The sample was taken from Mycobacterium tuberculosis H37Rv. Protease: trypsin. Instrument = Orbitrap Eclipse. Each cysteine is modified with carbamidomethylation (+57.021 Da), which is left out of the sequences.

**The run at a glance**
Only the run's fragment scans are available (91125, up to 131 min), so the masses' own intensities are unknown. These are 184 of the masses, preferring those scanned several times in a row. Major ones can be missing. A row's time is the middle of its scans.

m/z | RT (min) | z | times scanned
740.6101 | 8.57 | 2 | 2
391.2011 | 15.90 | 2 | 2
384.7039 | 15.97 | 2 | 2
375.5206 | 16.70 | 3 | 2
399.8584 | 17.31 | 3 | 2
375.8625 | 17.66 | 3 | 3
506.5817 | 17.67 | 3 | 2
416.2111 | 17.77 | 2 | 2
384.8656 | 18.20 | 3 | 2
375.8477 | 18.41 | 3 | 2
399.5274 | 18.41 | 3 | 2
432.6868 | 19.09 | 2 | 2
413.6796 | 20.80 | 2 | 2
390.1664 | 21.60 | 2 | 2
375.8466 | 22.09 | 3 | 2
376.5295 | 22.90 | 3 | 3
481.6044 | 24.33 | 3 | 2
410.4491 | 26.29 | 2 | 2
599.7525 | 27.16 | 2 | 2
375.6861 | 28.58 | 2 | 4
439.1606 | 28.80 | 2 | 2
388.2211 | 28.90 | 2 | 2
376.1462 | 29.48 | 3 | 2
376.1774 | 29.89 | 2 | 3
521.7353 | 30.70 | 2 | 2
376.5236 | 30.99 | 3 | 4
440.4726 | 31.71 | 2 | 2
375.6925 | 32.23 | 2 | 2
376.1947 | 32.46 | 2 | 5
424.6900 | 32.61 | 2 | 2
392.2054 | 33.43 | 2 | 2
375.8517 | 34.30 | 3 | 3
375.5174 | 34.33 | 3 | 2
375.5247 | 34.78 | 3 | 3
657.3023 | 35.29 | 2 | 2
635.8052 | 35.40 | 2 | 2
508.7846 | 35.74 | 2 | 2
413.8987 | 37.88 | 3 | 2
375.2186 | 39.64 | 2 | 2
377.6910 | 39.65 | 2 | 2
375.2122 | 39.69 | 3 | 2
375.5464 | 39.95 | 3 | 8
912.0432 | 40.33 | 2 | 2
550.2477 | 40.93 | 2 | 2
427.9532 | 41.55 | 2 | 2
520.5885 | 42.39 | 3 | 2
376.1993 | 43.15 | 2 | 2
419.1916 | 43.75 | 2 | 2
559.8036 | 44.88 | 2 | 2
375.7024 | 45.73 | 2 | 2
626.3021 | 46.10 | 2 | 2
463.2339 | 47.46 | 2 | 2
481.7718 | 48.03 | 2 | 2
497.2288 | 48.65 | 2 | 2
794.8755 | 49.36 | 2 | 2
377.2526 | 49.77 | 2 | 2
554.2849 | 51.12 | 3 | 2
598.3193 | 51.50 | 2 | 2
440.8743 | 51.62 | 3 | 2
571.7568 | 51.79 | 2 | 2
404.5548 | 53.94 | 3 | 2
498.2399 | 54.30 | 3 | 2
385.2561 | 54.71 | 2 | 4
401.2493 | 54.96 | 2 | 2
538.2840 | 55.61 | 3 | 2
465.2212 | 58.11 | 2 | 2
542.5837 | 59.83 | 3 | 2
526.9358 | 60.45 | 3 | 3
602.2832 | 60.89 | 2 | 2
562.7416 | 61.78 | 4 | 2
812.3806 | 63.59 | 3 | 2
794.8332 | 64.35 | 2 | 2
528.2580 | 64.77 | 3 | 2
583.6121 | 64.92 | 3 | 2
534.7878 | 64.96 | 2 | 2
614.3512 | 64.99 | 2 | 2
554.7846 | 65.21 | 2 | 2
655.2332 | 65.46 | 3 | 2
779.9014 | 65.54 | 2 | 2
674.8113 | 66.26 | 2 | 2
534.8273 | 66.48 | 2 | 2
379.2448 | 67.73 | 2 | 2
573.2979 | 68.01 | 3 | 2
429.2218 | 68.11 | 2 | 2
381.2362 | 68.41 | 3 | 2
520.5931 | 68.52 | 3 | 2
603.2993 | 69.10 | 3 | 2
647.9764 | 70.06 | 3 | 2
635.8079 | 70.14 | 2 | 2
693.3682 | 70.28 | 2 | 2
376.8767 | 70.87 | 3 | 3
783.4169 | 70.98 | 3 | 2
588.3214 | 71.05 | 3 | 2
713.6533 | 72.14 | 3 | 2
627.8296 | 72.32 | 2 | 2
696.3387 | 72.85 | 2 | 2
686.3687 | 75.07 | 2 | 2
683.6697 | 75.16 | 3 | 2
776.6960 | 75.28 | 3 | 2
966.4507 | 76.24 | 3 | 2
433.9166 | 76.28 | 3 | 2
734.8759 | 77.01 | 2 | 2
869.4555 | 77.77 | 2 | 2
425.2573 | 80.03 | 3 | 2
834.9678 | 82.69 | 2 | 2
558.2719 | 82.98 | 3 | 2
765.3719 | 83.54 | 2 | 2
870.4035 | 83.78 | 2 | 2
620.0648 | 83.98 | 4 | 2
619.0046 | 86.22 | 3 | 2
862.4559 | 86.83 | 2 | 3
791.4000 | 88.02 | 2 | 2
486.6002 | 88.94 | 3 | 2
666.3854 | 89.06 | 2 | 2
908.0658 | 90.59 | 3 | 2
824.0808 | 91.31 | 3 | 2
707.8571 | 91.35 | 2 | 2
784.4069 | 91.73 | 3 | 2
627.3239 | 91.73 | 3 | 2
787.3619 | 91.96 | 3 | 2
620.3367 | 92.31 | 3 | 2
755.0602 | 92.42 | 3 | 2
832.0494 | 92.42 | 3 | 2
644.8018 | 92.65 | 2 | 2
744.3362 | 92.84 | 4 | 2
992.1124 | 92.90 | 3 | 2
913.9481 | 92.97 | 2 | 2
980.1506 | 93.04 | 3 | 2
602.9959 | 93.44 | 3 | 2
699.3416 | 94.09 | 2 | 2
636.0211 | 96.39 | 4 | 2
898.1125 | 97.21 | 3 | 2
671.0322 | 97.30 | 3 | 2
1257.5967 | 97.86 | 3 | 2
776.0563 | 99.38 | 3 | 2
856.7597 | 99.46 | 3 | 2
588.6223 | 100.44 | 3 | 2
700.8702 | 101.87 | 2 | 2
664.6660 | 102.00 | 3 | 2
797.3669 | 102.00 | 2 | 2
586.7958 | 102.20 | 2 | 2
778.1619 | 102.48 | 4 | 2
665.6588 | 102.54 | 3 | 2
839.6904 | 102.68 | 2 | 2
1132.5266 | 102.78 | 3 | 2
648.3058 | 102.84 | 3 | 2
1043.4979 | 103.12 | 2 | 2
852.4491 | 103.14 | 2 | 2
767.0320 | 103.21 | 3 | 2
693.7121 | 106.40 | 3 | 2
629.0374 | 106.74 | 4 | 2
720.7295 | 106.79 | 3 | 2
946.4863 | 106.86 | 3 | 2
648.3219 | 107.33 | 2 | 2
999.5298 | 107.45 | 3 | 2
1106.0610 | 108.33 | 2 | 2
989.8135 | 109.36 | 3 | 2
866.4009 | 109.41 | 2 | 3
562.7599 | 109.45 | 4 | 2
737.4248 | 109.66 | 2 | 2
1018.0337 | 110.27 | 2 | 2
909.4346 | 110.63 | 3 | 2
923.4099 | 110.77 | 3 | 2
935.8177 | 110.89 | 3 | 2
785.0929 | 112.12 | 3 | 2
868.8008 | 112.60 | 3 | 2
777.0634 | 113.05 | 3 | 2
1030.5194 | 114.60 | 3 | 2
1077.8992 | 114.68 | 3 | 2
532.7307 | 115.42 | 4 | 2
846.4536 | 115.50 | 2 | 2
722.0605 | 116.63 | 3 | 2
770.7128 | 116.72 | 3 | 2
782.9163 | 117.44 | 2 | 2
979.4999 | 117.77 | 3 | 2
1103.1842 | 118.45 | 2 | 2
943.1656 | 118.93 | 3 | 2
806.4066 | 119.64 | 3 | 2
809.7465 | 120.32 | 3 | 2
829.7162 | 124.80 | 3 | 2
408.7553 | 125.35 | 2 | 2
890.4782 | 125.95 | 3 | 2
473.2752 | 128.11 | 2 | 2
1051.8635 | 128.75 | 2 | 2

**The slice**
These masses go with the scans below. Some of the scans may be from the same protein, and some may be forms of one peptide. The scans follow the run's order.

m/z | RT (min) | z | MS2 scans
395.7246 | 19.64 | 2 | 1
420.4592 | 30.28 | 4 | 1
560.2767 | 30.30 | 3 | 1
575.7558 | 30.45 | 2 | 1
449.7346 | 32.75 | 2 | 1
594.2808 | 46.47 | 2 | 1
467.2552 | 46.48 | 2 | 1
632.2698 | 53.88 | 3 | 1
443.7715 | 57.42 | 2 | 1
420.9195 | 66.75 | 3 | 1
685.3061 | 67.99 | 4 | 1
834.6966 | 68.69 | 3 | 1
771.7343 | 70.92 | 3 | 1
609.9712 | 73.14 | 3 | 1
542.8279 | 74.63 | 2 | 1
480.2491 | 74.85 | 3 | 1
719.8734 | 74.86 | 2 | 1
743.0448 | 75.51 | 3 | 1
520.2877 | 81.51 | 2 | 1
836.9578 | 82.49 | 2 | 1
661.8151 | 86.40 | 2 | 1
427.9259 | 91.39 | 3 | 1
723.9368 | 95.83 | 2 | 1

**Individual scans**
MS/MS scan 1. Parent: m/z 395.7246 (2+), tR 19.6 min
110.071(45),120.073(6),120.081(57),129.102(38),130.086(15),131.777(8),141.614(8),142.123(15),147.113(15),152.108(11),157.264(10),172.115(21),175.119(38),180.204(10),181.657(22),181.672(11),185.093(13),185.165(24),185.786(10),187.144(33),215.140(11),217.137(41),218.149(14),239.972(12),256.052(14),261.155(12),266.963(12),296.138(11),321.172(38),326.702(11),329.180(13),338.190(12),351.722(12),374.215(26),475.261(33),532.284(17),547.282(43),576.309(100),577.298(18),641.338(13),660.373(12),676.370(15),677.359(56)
Call: LTTTAQR, confident, 99%
From: Probable conserved membrane protein (Rv0347, O06298)
Fragment matches: y1 (175.12), y3 (374.22), y4 (475.26), y5 (576.31), y6 (677.36), b2 (215.14), a2 (187.14)

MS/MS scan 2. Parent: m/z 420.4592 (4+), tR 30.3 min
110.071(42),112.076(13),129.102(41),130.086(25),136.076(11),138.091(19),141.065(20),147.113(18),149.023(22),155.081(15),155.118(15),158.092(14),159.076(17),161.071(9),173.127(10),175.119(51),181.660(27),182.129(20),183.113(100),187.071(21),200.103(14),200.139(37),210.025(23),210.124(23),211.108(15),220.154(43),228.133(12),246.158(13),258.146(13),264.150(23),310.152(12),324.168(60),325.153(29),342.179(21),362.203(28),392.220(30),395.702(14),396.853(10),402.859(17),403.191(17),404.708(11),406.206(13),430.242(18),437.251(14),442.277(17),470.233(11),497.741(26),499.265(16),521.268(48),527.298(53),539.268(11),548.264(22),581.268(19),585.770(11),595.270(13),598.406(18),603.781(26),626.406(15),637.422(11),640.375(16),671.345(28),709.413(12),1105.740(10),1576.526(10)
Call: QVNLETGEHTAHSQK, confident, 99%
From: Probable conserved membrane protein (Rv0347, O06298)
Fragment matches: y1 (147.11), y2++ (138.09), y3 (362.20), y4 (499.27), y6 (671.35), y7++ (404.71), y9++ (497.74), y10++ (548.26), b2 (228.13), b3 (342.18), y1-H2O (129.10), y1-NH3 (130.09), y2-NH3 (258.15), y7-H2O++ (395.70), y11-H2O++ (603.78), b2-H2O (210.12), b2-NH3 (211.11), b3-H2O (324.17), b3-NH3 (325.15), b4-H2O (437.25), a2 (200.14), int(HTA) (310.15), immonium H (110.07)

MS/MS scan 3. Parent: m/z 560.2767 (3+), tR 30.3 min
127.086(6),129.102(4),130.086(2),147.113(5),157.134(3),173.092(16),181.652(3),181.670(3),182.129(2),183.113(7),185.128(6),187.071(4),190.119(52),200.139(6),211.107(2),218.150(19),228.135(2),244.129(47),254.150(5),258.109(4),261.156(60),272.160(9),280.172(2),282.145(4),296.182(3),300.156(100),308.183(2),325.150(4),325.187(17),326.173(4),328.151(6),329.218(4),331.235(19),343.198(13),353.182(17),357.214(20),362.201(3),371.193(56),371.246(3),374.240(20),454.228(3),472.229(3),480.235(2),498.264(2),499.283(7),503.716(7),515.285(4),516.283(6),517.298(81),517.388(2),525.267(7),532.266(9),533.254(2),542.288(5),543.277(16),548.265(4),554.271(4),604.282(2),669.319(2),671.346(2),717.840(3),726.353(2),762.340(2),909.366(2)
The same neutral mass as scan 2, in a different charge state and at about the same time. The peaks in common include that scan's b2, y1, y3, y6 and y10++.
Call: QVNLETGEHTAHSQK, probable, 90%
From: Probable conserved membrane protein (Rv0347, O06298)
Fragment matches: y1 (147.11), y3 (362.20), y6 (671.35), y10++ (548.27), y12++ (669.32), y13++ (726.35), b2 (228.14), y1-H2O (129.10), y1-NH3 (130.09), y3-NH3++ (173.09), y11-NH3++ (604.28), y13-NH3++ (717.84), b2-NH3 (211.11), b3-NH3 (325.15), a2 (200.14), p-H2O+++ (554.27)

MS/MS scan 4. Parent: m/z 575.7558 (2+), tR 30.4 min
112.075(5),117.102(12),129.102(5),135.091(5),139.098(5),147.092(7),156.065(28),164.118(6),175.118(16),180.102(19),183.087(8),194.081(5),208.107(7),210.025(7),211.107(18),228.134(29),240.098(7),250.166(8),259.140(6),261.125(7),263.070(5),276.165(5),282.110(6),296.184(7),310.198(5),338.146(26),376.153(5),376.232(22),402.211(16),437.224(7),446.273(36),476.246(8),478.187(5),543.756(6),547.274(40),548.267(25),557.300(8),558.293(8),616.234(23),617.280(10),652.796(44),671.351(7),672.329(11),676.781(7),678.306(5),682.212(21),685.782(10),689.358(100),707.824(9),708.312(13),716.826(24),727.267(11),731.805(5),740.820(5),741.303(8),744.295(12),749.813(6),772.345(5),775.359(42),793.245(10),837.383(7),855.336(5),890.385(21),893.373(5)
Call: IM[Oxidation]DPSTDAER, probable, 90%
From: Probable transcriptional regulatory protein (Probably TetR-family) (Rv3295, P96900)
Fragment matches: y1 (175.12), y6 (678.31), y7 (775.36), y8 (890.39), b2 (261.13), b3 (376.15), p-CH4SO++ (543.76)

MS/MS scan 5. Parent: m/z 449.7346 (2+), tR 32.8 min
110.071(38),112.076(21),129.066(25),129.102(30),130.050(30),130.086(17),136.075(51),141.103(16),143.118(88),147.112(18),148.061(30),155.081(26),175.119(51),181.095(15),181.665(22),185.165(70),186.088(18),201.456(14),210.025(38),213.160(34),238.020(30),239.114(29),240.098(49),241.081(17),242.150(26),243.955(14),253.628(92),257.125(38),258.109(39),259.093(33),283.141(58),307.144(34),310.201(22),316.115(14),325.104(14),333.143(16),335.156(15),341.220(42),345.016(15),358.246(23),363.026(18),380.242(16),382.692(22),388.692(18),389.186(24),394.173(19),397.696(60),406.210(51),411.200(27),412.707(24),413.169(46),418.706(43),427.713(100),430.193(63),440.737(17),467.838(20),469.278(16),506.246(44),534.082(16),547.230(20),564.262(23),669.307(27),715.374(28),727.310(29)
Call: VLQQPGQE, confident, 98%
From: Probable conserved membrane protein (Rv0347, O06298)
Fragment matches: y1 (148.06), y3 (333.14), y4 (430.19), b2 (213.16), b3 (341.22), b4 (469.28), y1-H2O (130.05), y2-H2O (258.11), y2-NH3 (259.09), y3-NH3 (316.12), y4-NH3 (413.17), a2 (185.17), p-H2O++ (440.74), int(QPG) (283.14), int(QQPG) (411.20)

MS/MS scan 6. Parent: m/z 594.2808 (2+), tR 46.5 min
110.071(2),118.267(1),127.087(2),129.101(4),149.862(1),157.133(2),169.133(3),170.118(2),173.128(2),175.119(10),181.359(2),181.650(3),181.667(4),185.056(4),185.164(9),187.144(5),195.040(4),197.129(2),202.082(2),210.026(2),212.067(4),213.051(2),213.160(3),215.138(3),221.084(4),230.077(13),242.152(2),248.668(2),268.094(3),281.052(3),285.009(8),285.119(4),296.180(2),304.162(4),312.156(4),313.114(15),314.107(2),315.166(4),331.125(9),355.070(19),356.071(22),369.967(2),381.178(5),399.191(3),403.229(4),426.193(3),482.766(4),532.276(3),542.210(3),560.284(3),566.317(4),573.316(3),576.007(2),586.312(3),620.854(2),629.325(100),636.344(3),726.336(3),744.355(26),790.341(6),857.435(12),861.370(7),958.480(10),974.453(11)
Call: DNTLDPEVER, confident, 99%
From: Probable transcriptional regulatory protein (Probably TetR-family) (Rv3295, P96900)
Fragment matches: y1 (175.12), y2 (304.16), y3 (403.23), y4 (532.28), y5 (629.33), y5++ (315.17), y6 (744.36), y7 (857.44), y8 (958.48), b2 (230.08), b3 (331.13), y6-H2O (726.34), b2-H2O (212.07), b2-NH3 (213.05), b3-H2O (313.11), b4-H2O (426.19), b5-NH3 (542.21), a2 (202.08), int(TL-CO) (187.14), int(TL-H2O) (197.13), int(TL) (215.14)

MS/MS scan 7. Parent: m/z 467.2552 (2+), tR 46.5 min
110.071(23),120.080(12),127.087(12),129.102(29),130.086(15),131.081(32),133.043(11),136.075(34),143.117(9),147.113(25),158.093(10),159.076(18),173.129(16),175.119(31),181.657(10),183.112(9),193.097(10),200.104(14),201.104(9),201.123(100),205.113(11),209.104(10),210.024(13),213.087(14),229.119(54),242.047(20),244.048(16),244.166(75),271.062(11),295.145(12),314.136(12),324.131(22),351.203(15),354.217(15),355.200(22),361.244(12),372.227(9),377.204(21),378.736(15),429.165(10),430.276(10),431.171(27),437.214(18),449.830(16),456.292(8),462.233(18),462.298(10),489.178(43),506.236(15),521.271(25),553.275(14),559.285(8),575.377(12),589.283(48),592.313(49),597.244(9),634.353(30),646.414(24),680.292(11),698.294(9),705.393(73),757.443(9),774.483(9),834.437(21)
Call: VELGYQPK, confident, 99%
From: Uncharacterized protein Rv0501 (Rv0501, P9WKT3)
Fragment matches: y1 (147.11), y2 (244.17), y3 (372.23), y5 (592.31), y6 (705.39), y7 (834.44), b2 (229.12), y1-H2O (129.10), y1-NH3 (130.09), y3-H2O (354.22), y3-NH3 (355.20), a2 (201.12), int(LGYQ) (462.23), immonium Y (136.08)

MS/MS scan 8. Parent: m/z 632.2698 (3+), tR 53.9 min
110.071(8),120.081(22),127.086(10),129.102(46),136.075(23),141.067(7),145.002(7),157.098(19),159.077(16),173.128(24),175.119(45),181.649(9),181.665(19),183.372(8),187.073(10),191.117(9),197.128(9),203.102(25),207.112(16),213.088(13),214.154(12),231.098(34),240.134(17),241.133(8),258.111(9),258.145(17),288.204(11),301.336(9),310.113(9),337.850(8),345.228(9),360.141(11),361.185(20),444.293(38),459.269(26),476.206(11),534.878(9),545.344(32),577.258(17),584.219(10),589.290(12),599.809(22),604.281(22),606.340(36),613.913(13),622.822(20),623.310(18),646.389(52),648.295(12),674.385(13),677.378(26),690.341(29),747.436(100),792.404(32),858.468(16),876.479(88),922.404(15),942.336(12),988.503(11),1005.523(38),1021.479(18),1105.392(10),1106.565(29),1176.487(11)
Call: DADGHYSNDQDAFNAVR, probable, 90%
From: Carboxylesterase B (caeB, P9WHR5)
Fragment matches: y1 (175.12), y3 (345.23), y4 (459.27), y5 (606.34), y6 (677.38), y7 (792.40), b2 (187.07), a2 (159.08), immonium H (110.07), immonium F (120.08), immonium Y (136.08)
Likely interfering peptide: GVTEETTTGVLR/2 at m/z 631.83, with b2 (157.10), b3 (258.15), y2 (288.20), y4 (444.29), y5 (545.34), y6 (646.39), y7 (747.44), y8 (876.48), y9 (1005.52)

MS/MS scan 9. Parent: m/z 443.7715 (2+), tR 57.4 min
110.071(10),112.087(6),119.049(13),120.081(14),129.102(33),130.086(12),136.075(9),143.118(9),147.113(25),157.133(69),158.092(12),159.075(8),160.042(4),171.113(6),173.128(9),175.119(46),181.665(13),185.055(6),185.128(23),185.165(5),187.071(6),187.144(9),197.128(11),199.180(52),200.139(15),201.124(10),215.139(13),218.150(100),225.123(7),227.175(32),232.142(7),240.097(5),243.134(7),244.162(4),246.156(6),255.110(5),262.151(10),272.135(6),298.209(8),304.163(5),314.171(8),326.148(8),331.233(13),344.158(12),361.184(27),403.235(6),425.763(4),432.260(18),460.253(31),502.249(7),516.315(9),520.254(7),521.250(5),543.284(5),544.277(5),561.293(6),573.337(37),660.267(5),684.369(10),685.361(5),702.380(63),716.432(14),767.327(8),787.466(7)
Call: VASILVER, likely, 80% or TVIGLVER, unlikely, 10%
Different peptides fit this precursor.
From: Probable ATP-dependent helicase Lhr (Large helicase-related protein) (lhr, P96901), if the peptide is right
Fragment matches (top candidate): y1 (175.12), y2 (304.16), y3 (403.24), y4 (516.32), y6 (716.43), y7 (787.47), b2 (171.11), y1-NH3 (158.09), a2 (143.12), immonium R-NH3 (112.09)
Likely interfering peptide: ALELVGER/2 at m/z 443.75, with b2 (185.13), b3 (314.17), y3 (361.18), y4 (460.25), y5 (573.34), y6 (702.38)

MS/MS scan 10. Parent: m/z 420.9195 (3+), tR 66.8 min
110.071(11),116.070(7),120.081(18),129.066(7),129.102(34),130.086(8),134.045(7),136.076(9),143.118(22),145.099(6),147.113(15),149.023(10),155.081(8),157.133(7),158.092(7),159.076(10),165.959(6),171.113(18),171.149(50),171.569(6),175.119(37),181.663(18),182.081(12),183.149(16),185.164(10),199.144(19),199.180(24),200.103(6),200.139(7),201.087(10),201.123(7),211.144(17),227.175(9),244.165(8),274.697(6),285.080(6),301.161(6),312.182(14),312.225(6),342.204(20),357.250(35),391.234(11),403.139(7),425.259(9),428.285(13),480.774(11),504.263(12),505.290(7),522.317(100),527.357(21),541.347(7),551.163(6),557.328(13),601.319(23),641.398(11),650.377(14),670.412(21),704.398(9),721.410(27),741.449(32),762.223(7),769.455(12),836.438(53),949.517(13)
Call: VVLLDAQPIHR, confident, 99%
From: Conserved membrane protein (Rv1132, O06583)
Fragment matches: y1 (175.12), y2 (312.18), y3 (425.26), y4 (522.32), y5 (650.38), y6 (721.41), y7 (836.44), y8 (949.52), b2 (199.14), b3 (312.23), y1-NH3 (158.09), y4-NH3 (505.29), a2 (171.15), int(LLD) (342.20), immonium H (110.07)

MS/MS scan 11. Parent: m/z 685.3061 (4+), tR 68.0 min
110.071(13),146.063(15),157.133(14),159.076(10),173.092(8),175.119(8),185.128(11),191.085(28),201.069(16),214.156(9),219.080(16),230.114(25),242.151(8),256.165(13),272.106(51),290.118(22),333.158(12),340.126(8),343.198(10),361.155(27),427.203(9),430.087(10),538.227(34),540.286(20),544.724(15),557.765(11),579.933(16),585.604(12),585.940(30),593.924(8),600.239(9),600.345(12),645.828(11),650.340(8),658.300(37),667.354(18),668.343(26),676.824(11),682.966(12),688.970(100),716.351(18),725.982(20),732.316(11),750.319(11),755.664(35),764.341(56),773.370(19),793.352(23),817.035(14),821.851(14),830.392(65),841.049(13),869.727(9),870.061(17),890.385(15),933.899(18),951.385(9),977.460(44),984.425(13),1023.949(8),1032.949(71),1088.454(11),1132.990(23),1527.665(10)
Call: MSAAIAEPTSHDPDSGGHFGGPSGWGGR, confident, 99%
From: Tryptophan synthase beta chain (trpB, P9WFX9)
Fragment matches: y1 (175.12), y7 (716.35), y8 (773.37), y9 (830.39), y10 (977.46), y11++ (557.77), y14++ (658.30), y16 (1527.67), y16++ (764.34), y17++ (821.85), y18++ (890.39), y18+++ (593.92), y19++ (933.90), y20++ (984.43), y21++ (1032.95), y21+++ (688.97), y23++ (1132.99), y23+++ (755.66), y24+++ (793.35), y25+++ (817.04), y27+++ (869.73), b2 (219.08), b3 (290.12), b4 (361.16), y21-H2O++ (1023.95), b2-H2O (201.07), b3-H2O (272.11), a2 (191.09), a4 (333.16), int(AI-CO) (157.13), int(SA) (159.08), int(AI) (185.13), int(SAA) (230.11), int(AAI) (256.17), int(SHD) (340.13), int(SAAI) (343.20), int(PTSHD) (538.23), immonium H (110.07), y27+++ M+1 (870.06)

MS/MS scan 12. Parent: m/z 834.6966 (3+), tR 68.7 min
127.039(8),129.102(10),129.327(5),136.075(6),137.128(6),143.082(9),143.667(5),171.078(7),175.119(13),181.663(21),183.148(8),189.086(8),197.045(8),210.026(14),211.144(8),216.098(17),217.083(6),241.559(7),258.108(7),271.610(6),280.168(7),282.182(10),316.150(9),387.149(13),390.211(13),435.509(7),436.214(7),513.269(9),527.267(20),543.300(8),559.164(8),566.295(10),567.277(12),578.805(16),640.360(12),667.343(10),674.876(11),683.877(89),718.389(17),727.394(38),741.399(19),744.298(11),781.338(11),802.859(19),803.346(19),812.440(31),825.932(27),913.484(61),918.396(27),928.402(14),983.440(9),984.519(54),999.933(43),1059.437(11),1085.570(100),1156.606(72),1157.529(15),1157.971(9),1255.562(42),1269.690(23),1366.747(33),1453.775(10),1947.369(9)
Call: STSEVYGSSPHDPVMFTEDSSSR, probable, 90%
From: Uncharacterized protein Rv0501 (Rv0501, P9WKT3)
Fragment matches: y1 (175.12), y4 (436.21), y7 (781.34), y8 (928.40), y9 (1059.44), y11 (1255.56), y14++ (802.86), y17++ (918.40), y18++ (999.93), b2 (189.09), b2-H2O (171.08), b3-H2O (258.11), b4-H2O (387.15), immonium Y (136.08)

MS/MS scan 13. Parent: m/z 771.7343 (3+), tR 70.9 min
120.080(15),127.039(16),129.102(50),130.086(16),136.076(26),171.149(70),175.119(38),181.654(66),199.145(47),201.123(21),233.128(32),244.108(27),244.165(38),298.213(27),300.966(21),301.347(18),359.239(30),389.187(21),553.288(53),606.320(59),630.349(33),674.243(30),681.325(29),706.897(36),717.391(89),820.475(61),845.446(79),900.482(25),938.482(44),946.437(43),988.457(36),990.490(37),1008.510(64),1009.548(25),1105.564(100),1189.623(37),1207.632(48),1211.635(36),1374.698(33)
Call: VVVVSTTHDPATPYQSGVDLAR picked at isotope +1, probable, 90%
From: Carboxylesterase B (caeB, P9WHR5)
Fragment matches: y1 (175.12), y3 (359.24), y6 (630.35), y7 (717.39), y8 (845.45), y9 (1008.51), y10 (1105.56), y10++ (553.29), y13 (1374.70), b2 (199.15), b3 (298.21), b9 (938.48), b12 (1207.63), y9-H2O (990.49), b12-H2O (1189.62), a2 (171.15), immonium Y (136.08)

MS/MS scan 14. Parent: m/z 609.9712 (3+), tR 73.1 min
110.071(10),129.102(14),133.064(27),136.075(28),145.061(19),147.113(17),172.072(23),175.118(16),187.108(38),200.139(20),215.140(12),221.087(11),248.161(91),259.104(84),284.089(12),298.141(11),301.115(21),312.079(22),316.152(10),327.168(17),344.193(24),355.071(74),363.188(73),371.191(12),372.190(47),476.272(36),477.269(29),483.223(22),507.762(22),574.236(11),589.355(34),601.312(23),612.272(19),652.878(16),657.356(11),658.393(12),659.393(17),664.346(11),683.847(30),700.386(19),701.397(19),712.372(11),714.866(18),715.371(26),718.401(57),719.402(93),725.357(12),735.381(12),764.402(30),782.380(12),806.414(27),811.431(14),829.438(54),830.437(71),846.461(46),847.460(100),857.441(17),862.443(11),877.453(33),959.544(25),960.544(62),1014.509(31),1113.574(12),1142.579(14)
Call: NGEVDTVVHAAAASYAPR, confident, 99%
From: Uncharacterized protein Rv0501 (Rv0501, P9WKT3)
Fragment matches: y1 (175.12), y6 (664.35), y7 (735.38), y8 (806.41), y9 (877.45), y10 (1014.51), y10++ (507.76), y11 (1113.57), y13++ (657.36), y14++ (714.87), y15++ (764.40), y17++ (857.44), b2 (172.07), b3 (301.12), b3-NH3 (284.09), immonium H (110.07), immonium Y (136.08), y14++ M+1 (715.37)
Likely interfering peptide: SGNLQELIDTK/2 at m/z 609.32, with b2 (145.06), y1 (147.11), y2 (248.16), b3 (259.10), y3 (363.19), b4 (372.19), y4 (476.27), y5 (589.36), y6 (718.40), y7 (846.46), y8 (959.54)

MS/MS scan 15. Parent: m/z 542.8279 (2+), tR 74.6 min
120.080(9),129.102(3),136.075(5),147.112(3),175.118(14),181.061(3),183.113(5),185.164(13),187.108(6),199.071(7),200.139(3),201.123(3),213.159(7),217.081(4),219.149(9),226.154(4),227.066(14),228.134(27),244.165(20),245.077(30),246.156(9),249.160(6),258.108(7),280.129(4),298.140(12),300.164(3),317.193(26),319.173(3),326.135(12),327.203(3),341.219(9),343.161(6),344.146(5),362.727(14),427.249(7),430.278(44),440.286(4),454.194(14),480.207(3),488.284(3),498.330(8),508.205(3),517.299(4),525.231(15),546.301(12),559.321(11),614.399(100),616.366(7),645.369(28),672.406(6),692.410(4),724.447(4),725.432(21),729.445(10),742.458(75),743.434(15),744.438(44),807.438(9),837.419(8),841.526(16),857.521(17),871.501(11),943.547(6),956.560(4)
Call: GAVIVVNLSGR, confident, 99%
From: Tryptophan synthase beta chain (trpB, P9WFX9)
Fragment matches: y1 (175.12), y3 (319.17), y5 (546.30), y6 (645.37), y7 (744.44), y8 (857.52), b3 (228.13), b4 (341.22), b5 (440.29), a3 (200.14)
Likely interfering peptide: EDVQALLAAR/2 at m/z 543.30, with b2 (245.08), y2 (246.16), y3 (317.19), b3 (344.15), y4 (430.28), y6 (614.40), y7 (742.46), y8 (841.53), y9 (956.56)

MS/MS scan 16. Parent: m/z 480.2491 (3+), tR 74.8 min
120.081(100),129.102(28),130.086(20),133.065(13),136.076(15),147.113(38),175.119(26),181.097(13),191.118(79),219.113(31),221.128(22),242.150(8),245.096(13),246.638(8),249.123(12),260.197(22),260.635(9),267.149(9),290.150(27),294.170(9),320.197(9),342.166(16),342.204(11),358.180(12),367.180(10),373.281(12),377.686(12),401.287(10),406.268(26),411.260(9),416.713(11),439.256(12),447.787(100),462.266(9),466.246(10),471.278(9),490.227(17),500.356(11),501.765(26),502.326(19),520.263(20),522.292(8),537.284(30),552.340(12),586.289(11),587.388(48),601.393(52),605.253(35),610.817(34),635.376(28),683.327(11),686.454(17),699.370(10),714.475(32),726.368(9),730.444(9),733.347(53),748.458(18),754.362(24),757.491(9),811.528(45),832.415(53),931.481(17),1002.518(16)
Call: AFFAAVVKDEADR, confident, 99%
From: Probable transcriptional regulatory protein (Probably TetR-family) (Rv3295, P96900)
Fragment matches: y1 (175.12), y3++ (181.10), y4 (490.23), y5 (605.25), y6 (733.35), y6++ (367.18), y7 (832.42), y7++ (416.71), y8 (931.48), y8++ (466.25), y9 (1002.52), y9++ (501.77), y10++ (537.28), y11++ (610.82), b2 (219.11), a2 (191.12), int(AAV) (242.15), int(FAA) (290.15), immonium F (120.08)
Likely interfering peptide: M[Oxidation]PLVEIIK/2 at m/z 479.79, with y1 (147.11), b2 (245.10), y2 (260.20), b3 (358.18), y3 (373.28), y4 (502.33), b5 (586.29), y5 (601.39), b6 (699.37), y6 (714.48), y7 (811.53)

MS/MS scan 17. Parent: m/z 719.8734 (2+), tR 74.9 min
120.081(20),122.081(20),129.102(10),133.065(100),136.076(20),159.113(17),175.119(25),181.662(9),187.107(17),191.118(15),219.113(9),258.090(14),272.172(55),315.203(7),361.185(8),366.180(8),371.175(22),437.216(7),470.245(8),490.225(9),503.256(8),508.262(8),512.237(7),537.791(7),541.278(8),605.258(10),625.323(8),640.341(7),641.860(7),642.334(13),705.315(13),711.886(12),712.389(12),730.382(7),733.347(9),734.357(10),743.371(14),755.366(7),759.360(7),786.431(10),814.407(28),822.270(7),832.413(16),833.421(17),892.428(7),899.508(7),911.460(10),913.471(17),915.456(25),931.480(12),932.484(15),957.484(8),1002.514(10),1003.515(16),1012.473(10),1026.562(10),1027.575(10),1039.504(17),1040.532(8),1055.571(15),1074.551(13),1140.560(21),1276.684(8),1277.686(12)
The same neutral mass as scan 16, in a different charge state and at about the same time. Shared peaks include scan 16's b2, y1, y4, y5, y6, y7, y8 and y9.
Call: AFFAAVVKDEADR, confident, 99%
From: Probable transcriptional regulatory protein (Probably TetR-family) (Rv3295, P96900)
Fragment matches: y1 (175.12), y3 (361.19), y4 (490.23), y5 (605.26), y6 (733.35), y7 (832.41), y8 (931.48), y9 (1002.51), b2 (219.11), b3 (366.18), b4 (437.22), b5 (508.26), y7-H2O (814.41), y8-H2O (913.47), b9-NH3 (932.48), a2 (191.12), immonium F (120.08), y7 M+1 (833.42)

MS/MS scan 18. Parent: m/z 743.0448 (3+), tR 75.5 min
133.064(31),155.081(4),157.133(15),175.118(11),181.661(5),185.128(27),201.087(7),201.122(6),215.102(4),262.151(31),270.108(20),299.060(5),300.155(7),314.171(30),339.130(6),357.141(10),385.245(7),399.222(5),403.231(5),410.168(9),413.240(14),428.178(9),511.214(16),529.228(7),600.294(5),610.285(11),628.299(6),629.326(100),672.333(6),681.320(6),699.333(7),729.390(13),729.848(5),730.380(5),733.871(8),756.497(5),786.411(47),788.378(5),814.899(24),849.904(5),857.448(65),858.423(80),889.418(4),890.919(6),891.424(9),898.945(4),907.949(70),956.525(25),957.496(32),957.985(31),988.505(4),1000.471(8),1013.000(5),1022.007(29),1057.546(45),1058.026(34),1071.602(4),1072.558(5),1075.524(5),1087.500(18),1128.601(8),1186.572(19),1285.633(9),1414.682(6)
Against scan 6, the neutral mass is about 1039.57 Da heavier. The peaks in common include that scan's y1, y3, y5 and y7.
Call: IAEVVSGIDRDNTLDPEVER, confident, 99%
From: Probable transcriptional regulatory protein (Probably TetR-family) (Rv3295, P96900)
Fragment matches: y1 (175.12), y3 (403.23), y5 (629.33), y7 (857.45), y11++ (672.33), y12++ (729.85), y14++ (814.90), y15++ (858.42), y16++ (907.95), y17++ (957.50), y18++ (1022.01), b2 (185.13), b3 (314.17), b4 (413.24), y15-NH3++ (849.90), y16-H2O++ (898.95), y18-H2O++ (1013.00), b14-NH3++ (733.87), a2 (157.13), a4 (385.25), int(AE) (201.09), int(AEV) (300.16), int(AEVV) (399.22)

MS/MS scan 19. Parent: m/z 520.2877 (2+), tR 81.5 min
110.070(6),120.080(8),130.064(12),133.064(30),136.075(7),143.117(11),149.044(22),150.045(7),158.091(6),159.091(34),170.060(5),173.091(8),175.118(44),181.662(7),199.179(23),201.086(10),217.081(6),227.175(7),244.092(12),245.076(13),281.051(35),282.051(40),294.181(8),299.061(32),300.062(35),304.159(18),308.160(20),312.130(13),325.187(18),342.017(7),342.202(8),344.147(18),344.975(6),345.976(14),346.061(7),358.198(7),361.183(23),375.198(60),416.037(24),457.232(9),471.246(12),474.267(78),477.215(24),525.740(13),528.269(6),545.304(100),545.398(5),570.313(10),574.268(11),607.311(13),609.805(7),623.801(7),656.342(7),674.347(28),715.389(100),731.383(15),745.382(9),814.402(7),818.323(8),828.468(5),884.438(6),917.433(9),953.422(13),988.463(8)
Call: NPIPWSGLR, probable, 90%
From: Uncharacterized protein Rv0501 (Rv0501, P9WKT3)
Fragment matches: y1 (175.12), y6 (715.39), y6++ (358.20), y7 (828.47), b3 (325.19), y1-NH3 (158.09), b3-NH3 (308.16), immonium W (159.09)
Likely interfering peptide: LLDEVAGDAEAVAER/3 at m/z 519.93, with b2 (227.18), y2 (304.16), b3 (342.20), y3 (375.20), b4 (471.25), y4 (474.27), y5 (545.30), b5 (570.31), y6 (674.35), y7 (745.38), b9 (884.44), y9 (917.43), y10 (988.46)

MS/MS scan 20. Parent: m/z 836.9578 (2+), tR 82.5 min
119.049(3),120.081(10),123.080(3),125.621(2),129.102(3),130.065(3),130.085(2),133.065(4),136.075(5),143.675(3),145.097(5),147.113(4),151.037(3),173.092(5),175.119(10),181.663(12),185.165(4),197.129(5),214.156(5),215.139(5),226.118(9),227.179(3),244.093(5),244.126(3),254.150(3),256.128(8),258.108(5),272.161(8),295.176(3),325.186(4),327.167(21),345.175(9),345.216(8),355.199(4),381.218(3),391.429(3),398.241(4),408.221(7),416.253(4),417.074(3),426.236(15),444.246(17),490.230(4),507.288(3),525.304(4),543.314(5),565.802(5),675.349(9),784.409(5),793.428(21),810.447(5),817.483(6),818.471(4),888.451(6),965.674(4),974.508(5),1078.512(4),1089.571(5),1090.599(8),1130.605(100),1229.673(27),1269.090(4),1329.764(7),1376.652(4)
Call: TATAVVPTDSTLLVER, probable, 90%
From: Probable ATP-dependent helicase Lhr (Large helicase-related protein) (lhr, P96901)
Fragment matches: y1 (175.12), y7 (817.48), y10 (1130.61), y10++ (565.80), y11 (1229.67), b2 (173.09), b4 (345.18), b5 (444.25), b6 (543.31), b3-H2O (256.13), b4-H2O (327.17), b5-H2O (426.24), b6-H2O (525.30), a2 (145.10), a5 (416.25), int(VP) (197.13), int(TL) (215.14), int(TAV-H2O) (254.15), int(TAV) (272.16)

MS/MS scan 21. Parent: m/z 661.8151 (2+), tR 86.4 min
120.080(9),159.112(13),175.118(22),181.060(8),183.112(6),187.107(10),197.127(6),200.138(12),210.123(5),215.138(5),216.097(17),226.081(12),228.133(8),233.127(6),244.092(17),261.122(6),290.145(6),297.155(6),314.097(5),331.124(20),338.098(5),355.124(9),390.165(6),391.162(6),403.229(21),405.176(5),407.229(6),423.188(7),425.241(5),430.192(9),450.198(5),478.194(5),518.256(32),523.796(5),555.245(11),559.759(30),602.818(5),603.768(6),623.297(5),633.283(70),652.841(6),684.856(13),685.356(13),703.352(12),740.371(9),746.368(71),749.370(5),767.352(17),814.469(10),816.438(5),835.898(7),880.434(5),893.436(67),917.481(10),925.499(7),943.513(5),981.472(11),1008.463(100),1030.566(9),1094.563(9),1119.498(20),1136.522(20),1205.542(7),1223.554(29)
Call: VSQDFLDDLDR, confident, 99%
From: Tryptophan synthase beta chain (trpB, P9WFX9)
Fragment matches: y1 (175.12), y2 (290.15), y3 (403.23), y4 (518.26), y5 (633.28), y6 (746.37), y7 (893.44), y8 (1008.46), y9 (1136.52), y10 (1223.55), b2 (187.11), b4 (430.19), y9-NH3 (1119.50), y9-H2O++ (559.76), y10-H2O (1205.54), y10-NH3++ (603.77), b3-H2O (297.16), a2 (159.11), int(SQ) (216.10), int(QD) (244.09), int(SQD) (331.12), int(QDF) (391.16), int(SQDF) (478.19), immonium F (120.08)
Likely interfering peptide: QVITLGSPFGM[Oxidation]R/2 at m/z 661.35, with b2 (228.13), y5 (623.30), y7 (767.35), y8 (880.43), y10 (1094.56)

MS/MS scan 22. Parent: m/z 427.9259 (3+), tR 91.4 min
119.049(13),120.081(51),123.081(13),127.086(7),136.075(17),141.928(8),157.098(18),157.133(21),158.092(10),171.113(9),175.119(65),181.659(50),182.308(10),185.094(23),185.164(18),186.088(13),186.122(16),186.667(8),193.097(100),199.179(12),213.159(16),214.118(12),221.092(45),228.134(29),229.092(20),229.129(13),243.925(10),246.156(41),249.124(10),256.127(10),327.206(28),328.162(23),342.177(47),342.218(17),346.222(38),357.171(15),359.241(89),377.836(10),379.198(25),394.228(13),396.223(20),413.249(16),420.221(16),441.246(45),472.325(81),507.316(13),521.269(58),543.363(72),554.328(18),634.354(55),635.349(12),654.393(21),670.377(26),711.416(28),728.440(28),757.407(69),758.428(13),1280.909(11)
Call: INNVLGQALLAR, confident, 99%
From: Tryptophan synthase beta chain (trpB, P9WFX9)
Fragment matches: y1 (175.12), y2 (246.16), y3 (359.24), y4 (472.33), y5 (543.36), y7 (728.44), b2 (228.13), b3 (342.18), b4 (441.25), b5 (554.33), y1-NH3 (158.09), y2-NH3 (229.13), y6-NH3 (654.39), y7-NH3 (711.42), a4 (413.25), int(NNV) (328.16)

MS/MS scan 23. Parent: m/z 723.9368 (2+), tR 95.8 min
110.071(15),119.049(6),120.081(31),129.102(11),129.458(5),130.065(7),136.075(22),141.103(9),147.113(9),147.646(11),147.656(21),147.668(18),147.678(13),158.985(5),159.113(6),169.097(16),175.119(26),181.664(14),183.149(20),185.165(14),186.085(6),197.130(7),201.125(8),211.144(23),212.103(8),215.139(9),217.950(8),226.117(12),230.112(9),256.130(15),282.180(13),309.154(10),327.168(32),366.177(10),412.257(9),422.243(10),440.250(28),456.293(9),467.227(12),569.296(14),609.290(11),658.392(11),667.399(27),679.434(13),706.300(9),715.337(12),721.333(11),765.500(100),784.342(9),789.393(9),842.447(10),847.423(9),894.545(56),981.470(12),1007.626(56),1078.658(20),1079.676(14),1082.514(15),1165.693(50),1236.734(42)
Call: IPASAIEPLVLAPR, confident, 99%
From: Probable ATP-dependent helicase Lhr (Large helicase-related protein) (lhr, P96901)
Fragment matches: y1 (175.12), y4 (456.29), y7 (765.50), y8 (894.55), y9 (1007.63), y10 (1078.66), y11 (1165.69), y12 (1236.73), y13++ (667.40), b2 (211.14), b3 (282.18), b5 (440.25), y13-H2O++ (658.39), b5-H2O (422.24), a2 (183.15), a5 (412.26), int(PA-CO) (141.10), int(PA) (169.10), int(ASA-H2O) (212.10), int(ASA) (230.11), int(PAS) (256.13), int(PASA) (327.17), int(PASAIE) (569.30)

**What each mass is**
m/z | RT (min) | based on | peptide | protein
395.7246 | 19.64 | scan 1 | LTTTAQR | Probable conserved membrane protein (O06298)
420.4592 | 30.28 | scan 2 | QVNLETGEHTAHSQK | Probable conserved membrane protein (O06298)
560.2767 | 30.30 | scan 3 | QVNLETGEHTAHSQK | Probable conserved membrane protein (O06298)
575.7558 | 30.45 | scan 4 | IM[Oxidation]DPSTDAER | Probable transcriptional regulatory protein (Probably TetR-family) (P96900)
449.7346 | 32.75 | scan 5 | VLQQPGQE | Probable conserved membrane protein (O06298)
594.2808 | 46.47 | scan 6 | DNTLDPEVER | Probable transcriptional regulatory protein (Probably TetR-family) (P96900)
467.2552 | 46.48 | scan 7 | VELGYQPK | Rv0501
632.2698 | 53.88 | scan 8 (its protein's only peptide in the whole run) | DADGHYSNDQDAFNAVR | caeB (rests on one peptide)
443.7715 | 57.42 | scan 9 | VASILVER (uncertain) | lhr, if the peptide is right
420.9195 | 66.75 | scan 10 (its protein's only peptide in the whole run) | VVLLDAQPIHR | Conserved membrane protein (O06583) (rests on one peptide)
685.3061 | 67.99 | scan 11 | MSAAIAEPTSHDPDSGGHFGGPSGWGGR | trpB
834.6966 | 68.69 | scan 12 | STSEVYGSSPHDPVMFTEDSSSR | Rv0501
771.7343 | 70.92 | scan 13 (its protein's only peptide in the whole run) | VVVVSTTHDPATPYQSGVDLAR picked at isotope +1 | caeB (rests on one peptide)
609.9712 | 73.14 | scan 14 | NGEVDTVVHAAAASYAPR | Rv0501
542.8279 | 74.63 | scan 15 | GAVIVVNLSGR | trpB
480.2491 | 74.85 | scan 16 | AFFAAVVKDEADR | Probable transcriptional regulatory protein (Probably TetR-family) (P96900)
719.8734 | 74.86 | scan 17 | AFFAAVVKDEADR | Probable transcriptional regulatory protein (Probably TetR-family) (P96900)
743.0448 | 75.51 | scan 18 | IAEVVSGIDRDNTLDPEVER | Probable transcriptional regulatory protein (Probably TetR-family) (P96900)
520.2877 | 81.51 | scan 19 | NPIPWSGLR | Rv0501
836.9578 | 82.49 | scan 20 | TATAVVPTDSTLLVER | lhr
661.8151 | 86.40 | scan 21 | VSQDFLDDLDR | trpB
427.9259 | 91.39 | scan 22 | INNVLGQALLAR | trpB
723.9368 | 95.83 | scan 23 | IPASAIEPLVLAPR | lhr

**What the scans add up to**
- Scans 1, 2, 3 and 5: 3 peptides of Probable conserved membrane protein (Rv0347, O06298). These scans cover residues 114-128, 220-226 and 321-328 of its 328 residues.
- Scans 4, 6, 16, 17 and 18: 4 peptides of Probable transcriptional regulatory protein (Probably TetR-family) (Rv3295, P96900). These scans cover residues 58-70, 140-159 and 180-189 of its 221 residues.
- Scans 7, 12, 14 and 19: 4 peptides of Uncharacterized protein Rv0501 (Rv0501, P9WKT3). These scans cover residues 89-106, 141-163, 318-325 and 368-376 of its 376 residues.
- Scans 8 and 13: 2 peptides of Carboxylesterase B (caeB, P9WHR5). These scans cover residues 374-390 and 453-474 of its 520 residues.
- Scans 11, 15, 21 and 22: 4 peptides of Tryptophan synthase beta chain (trpB, P9WFX9). These scans cover residues 12-39, 61-71, 113-124 and 393-403 of its 421 residues.
- Scans 20 and 23: 2 peptides of Probable ATP-dependent helicase Lhr (Large helicase-related protein) (lhr, P96901). These scans cover residues 654-669 and 1128-1141 of its 1513 residues. Scan 9 may belong here too.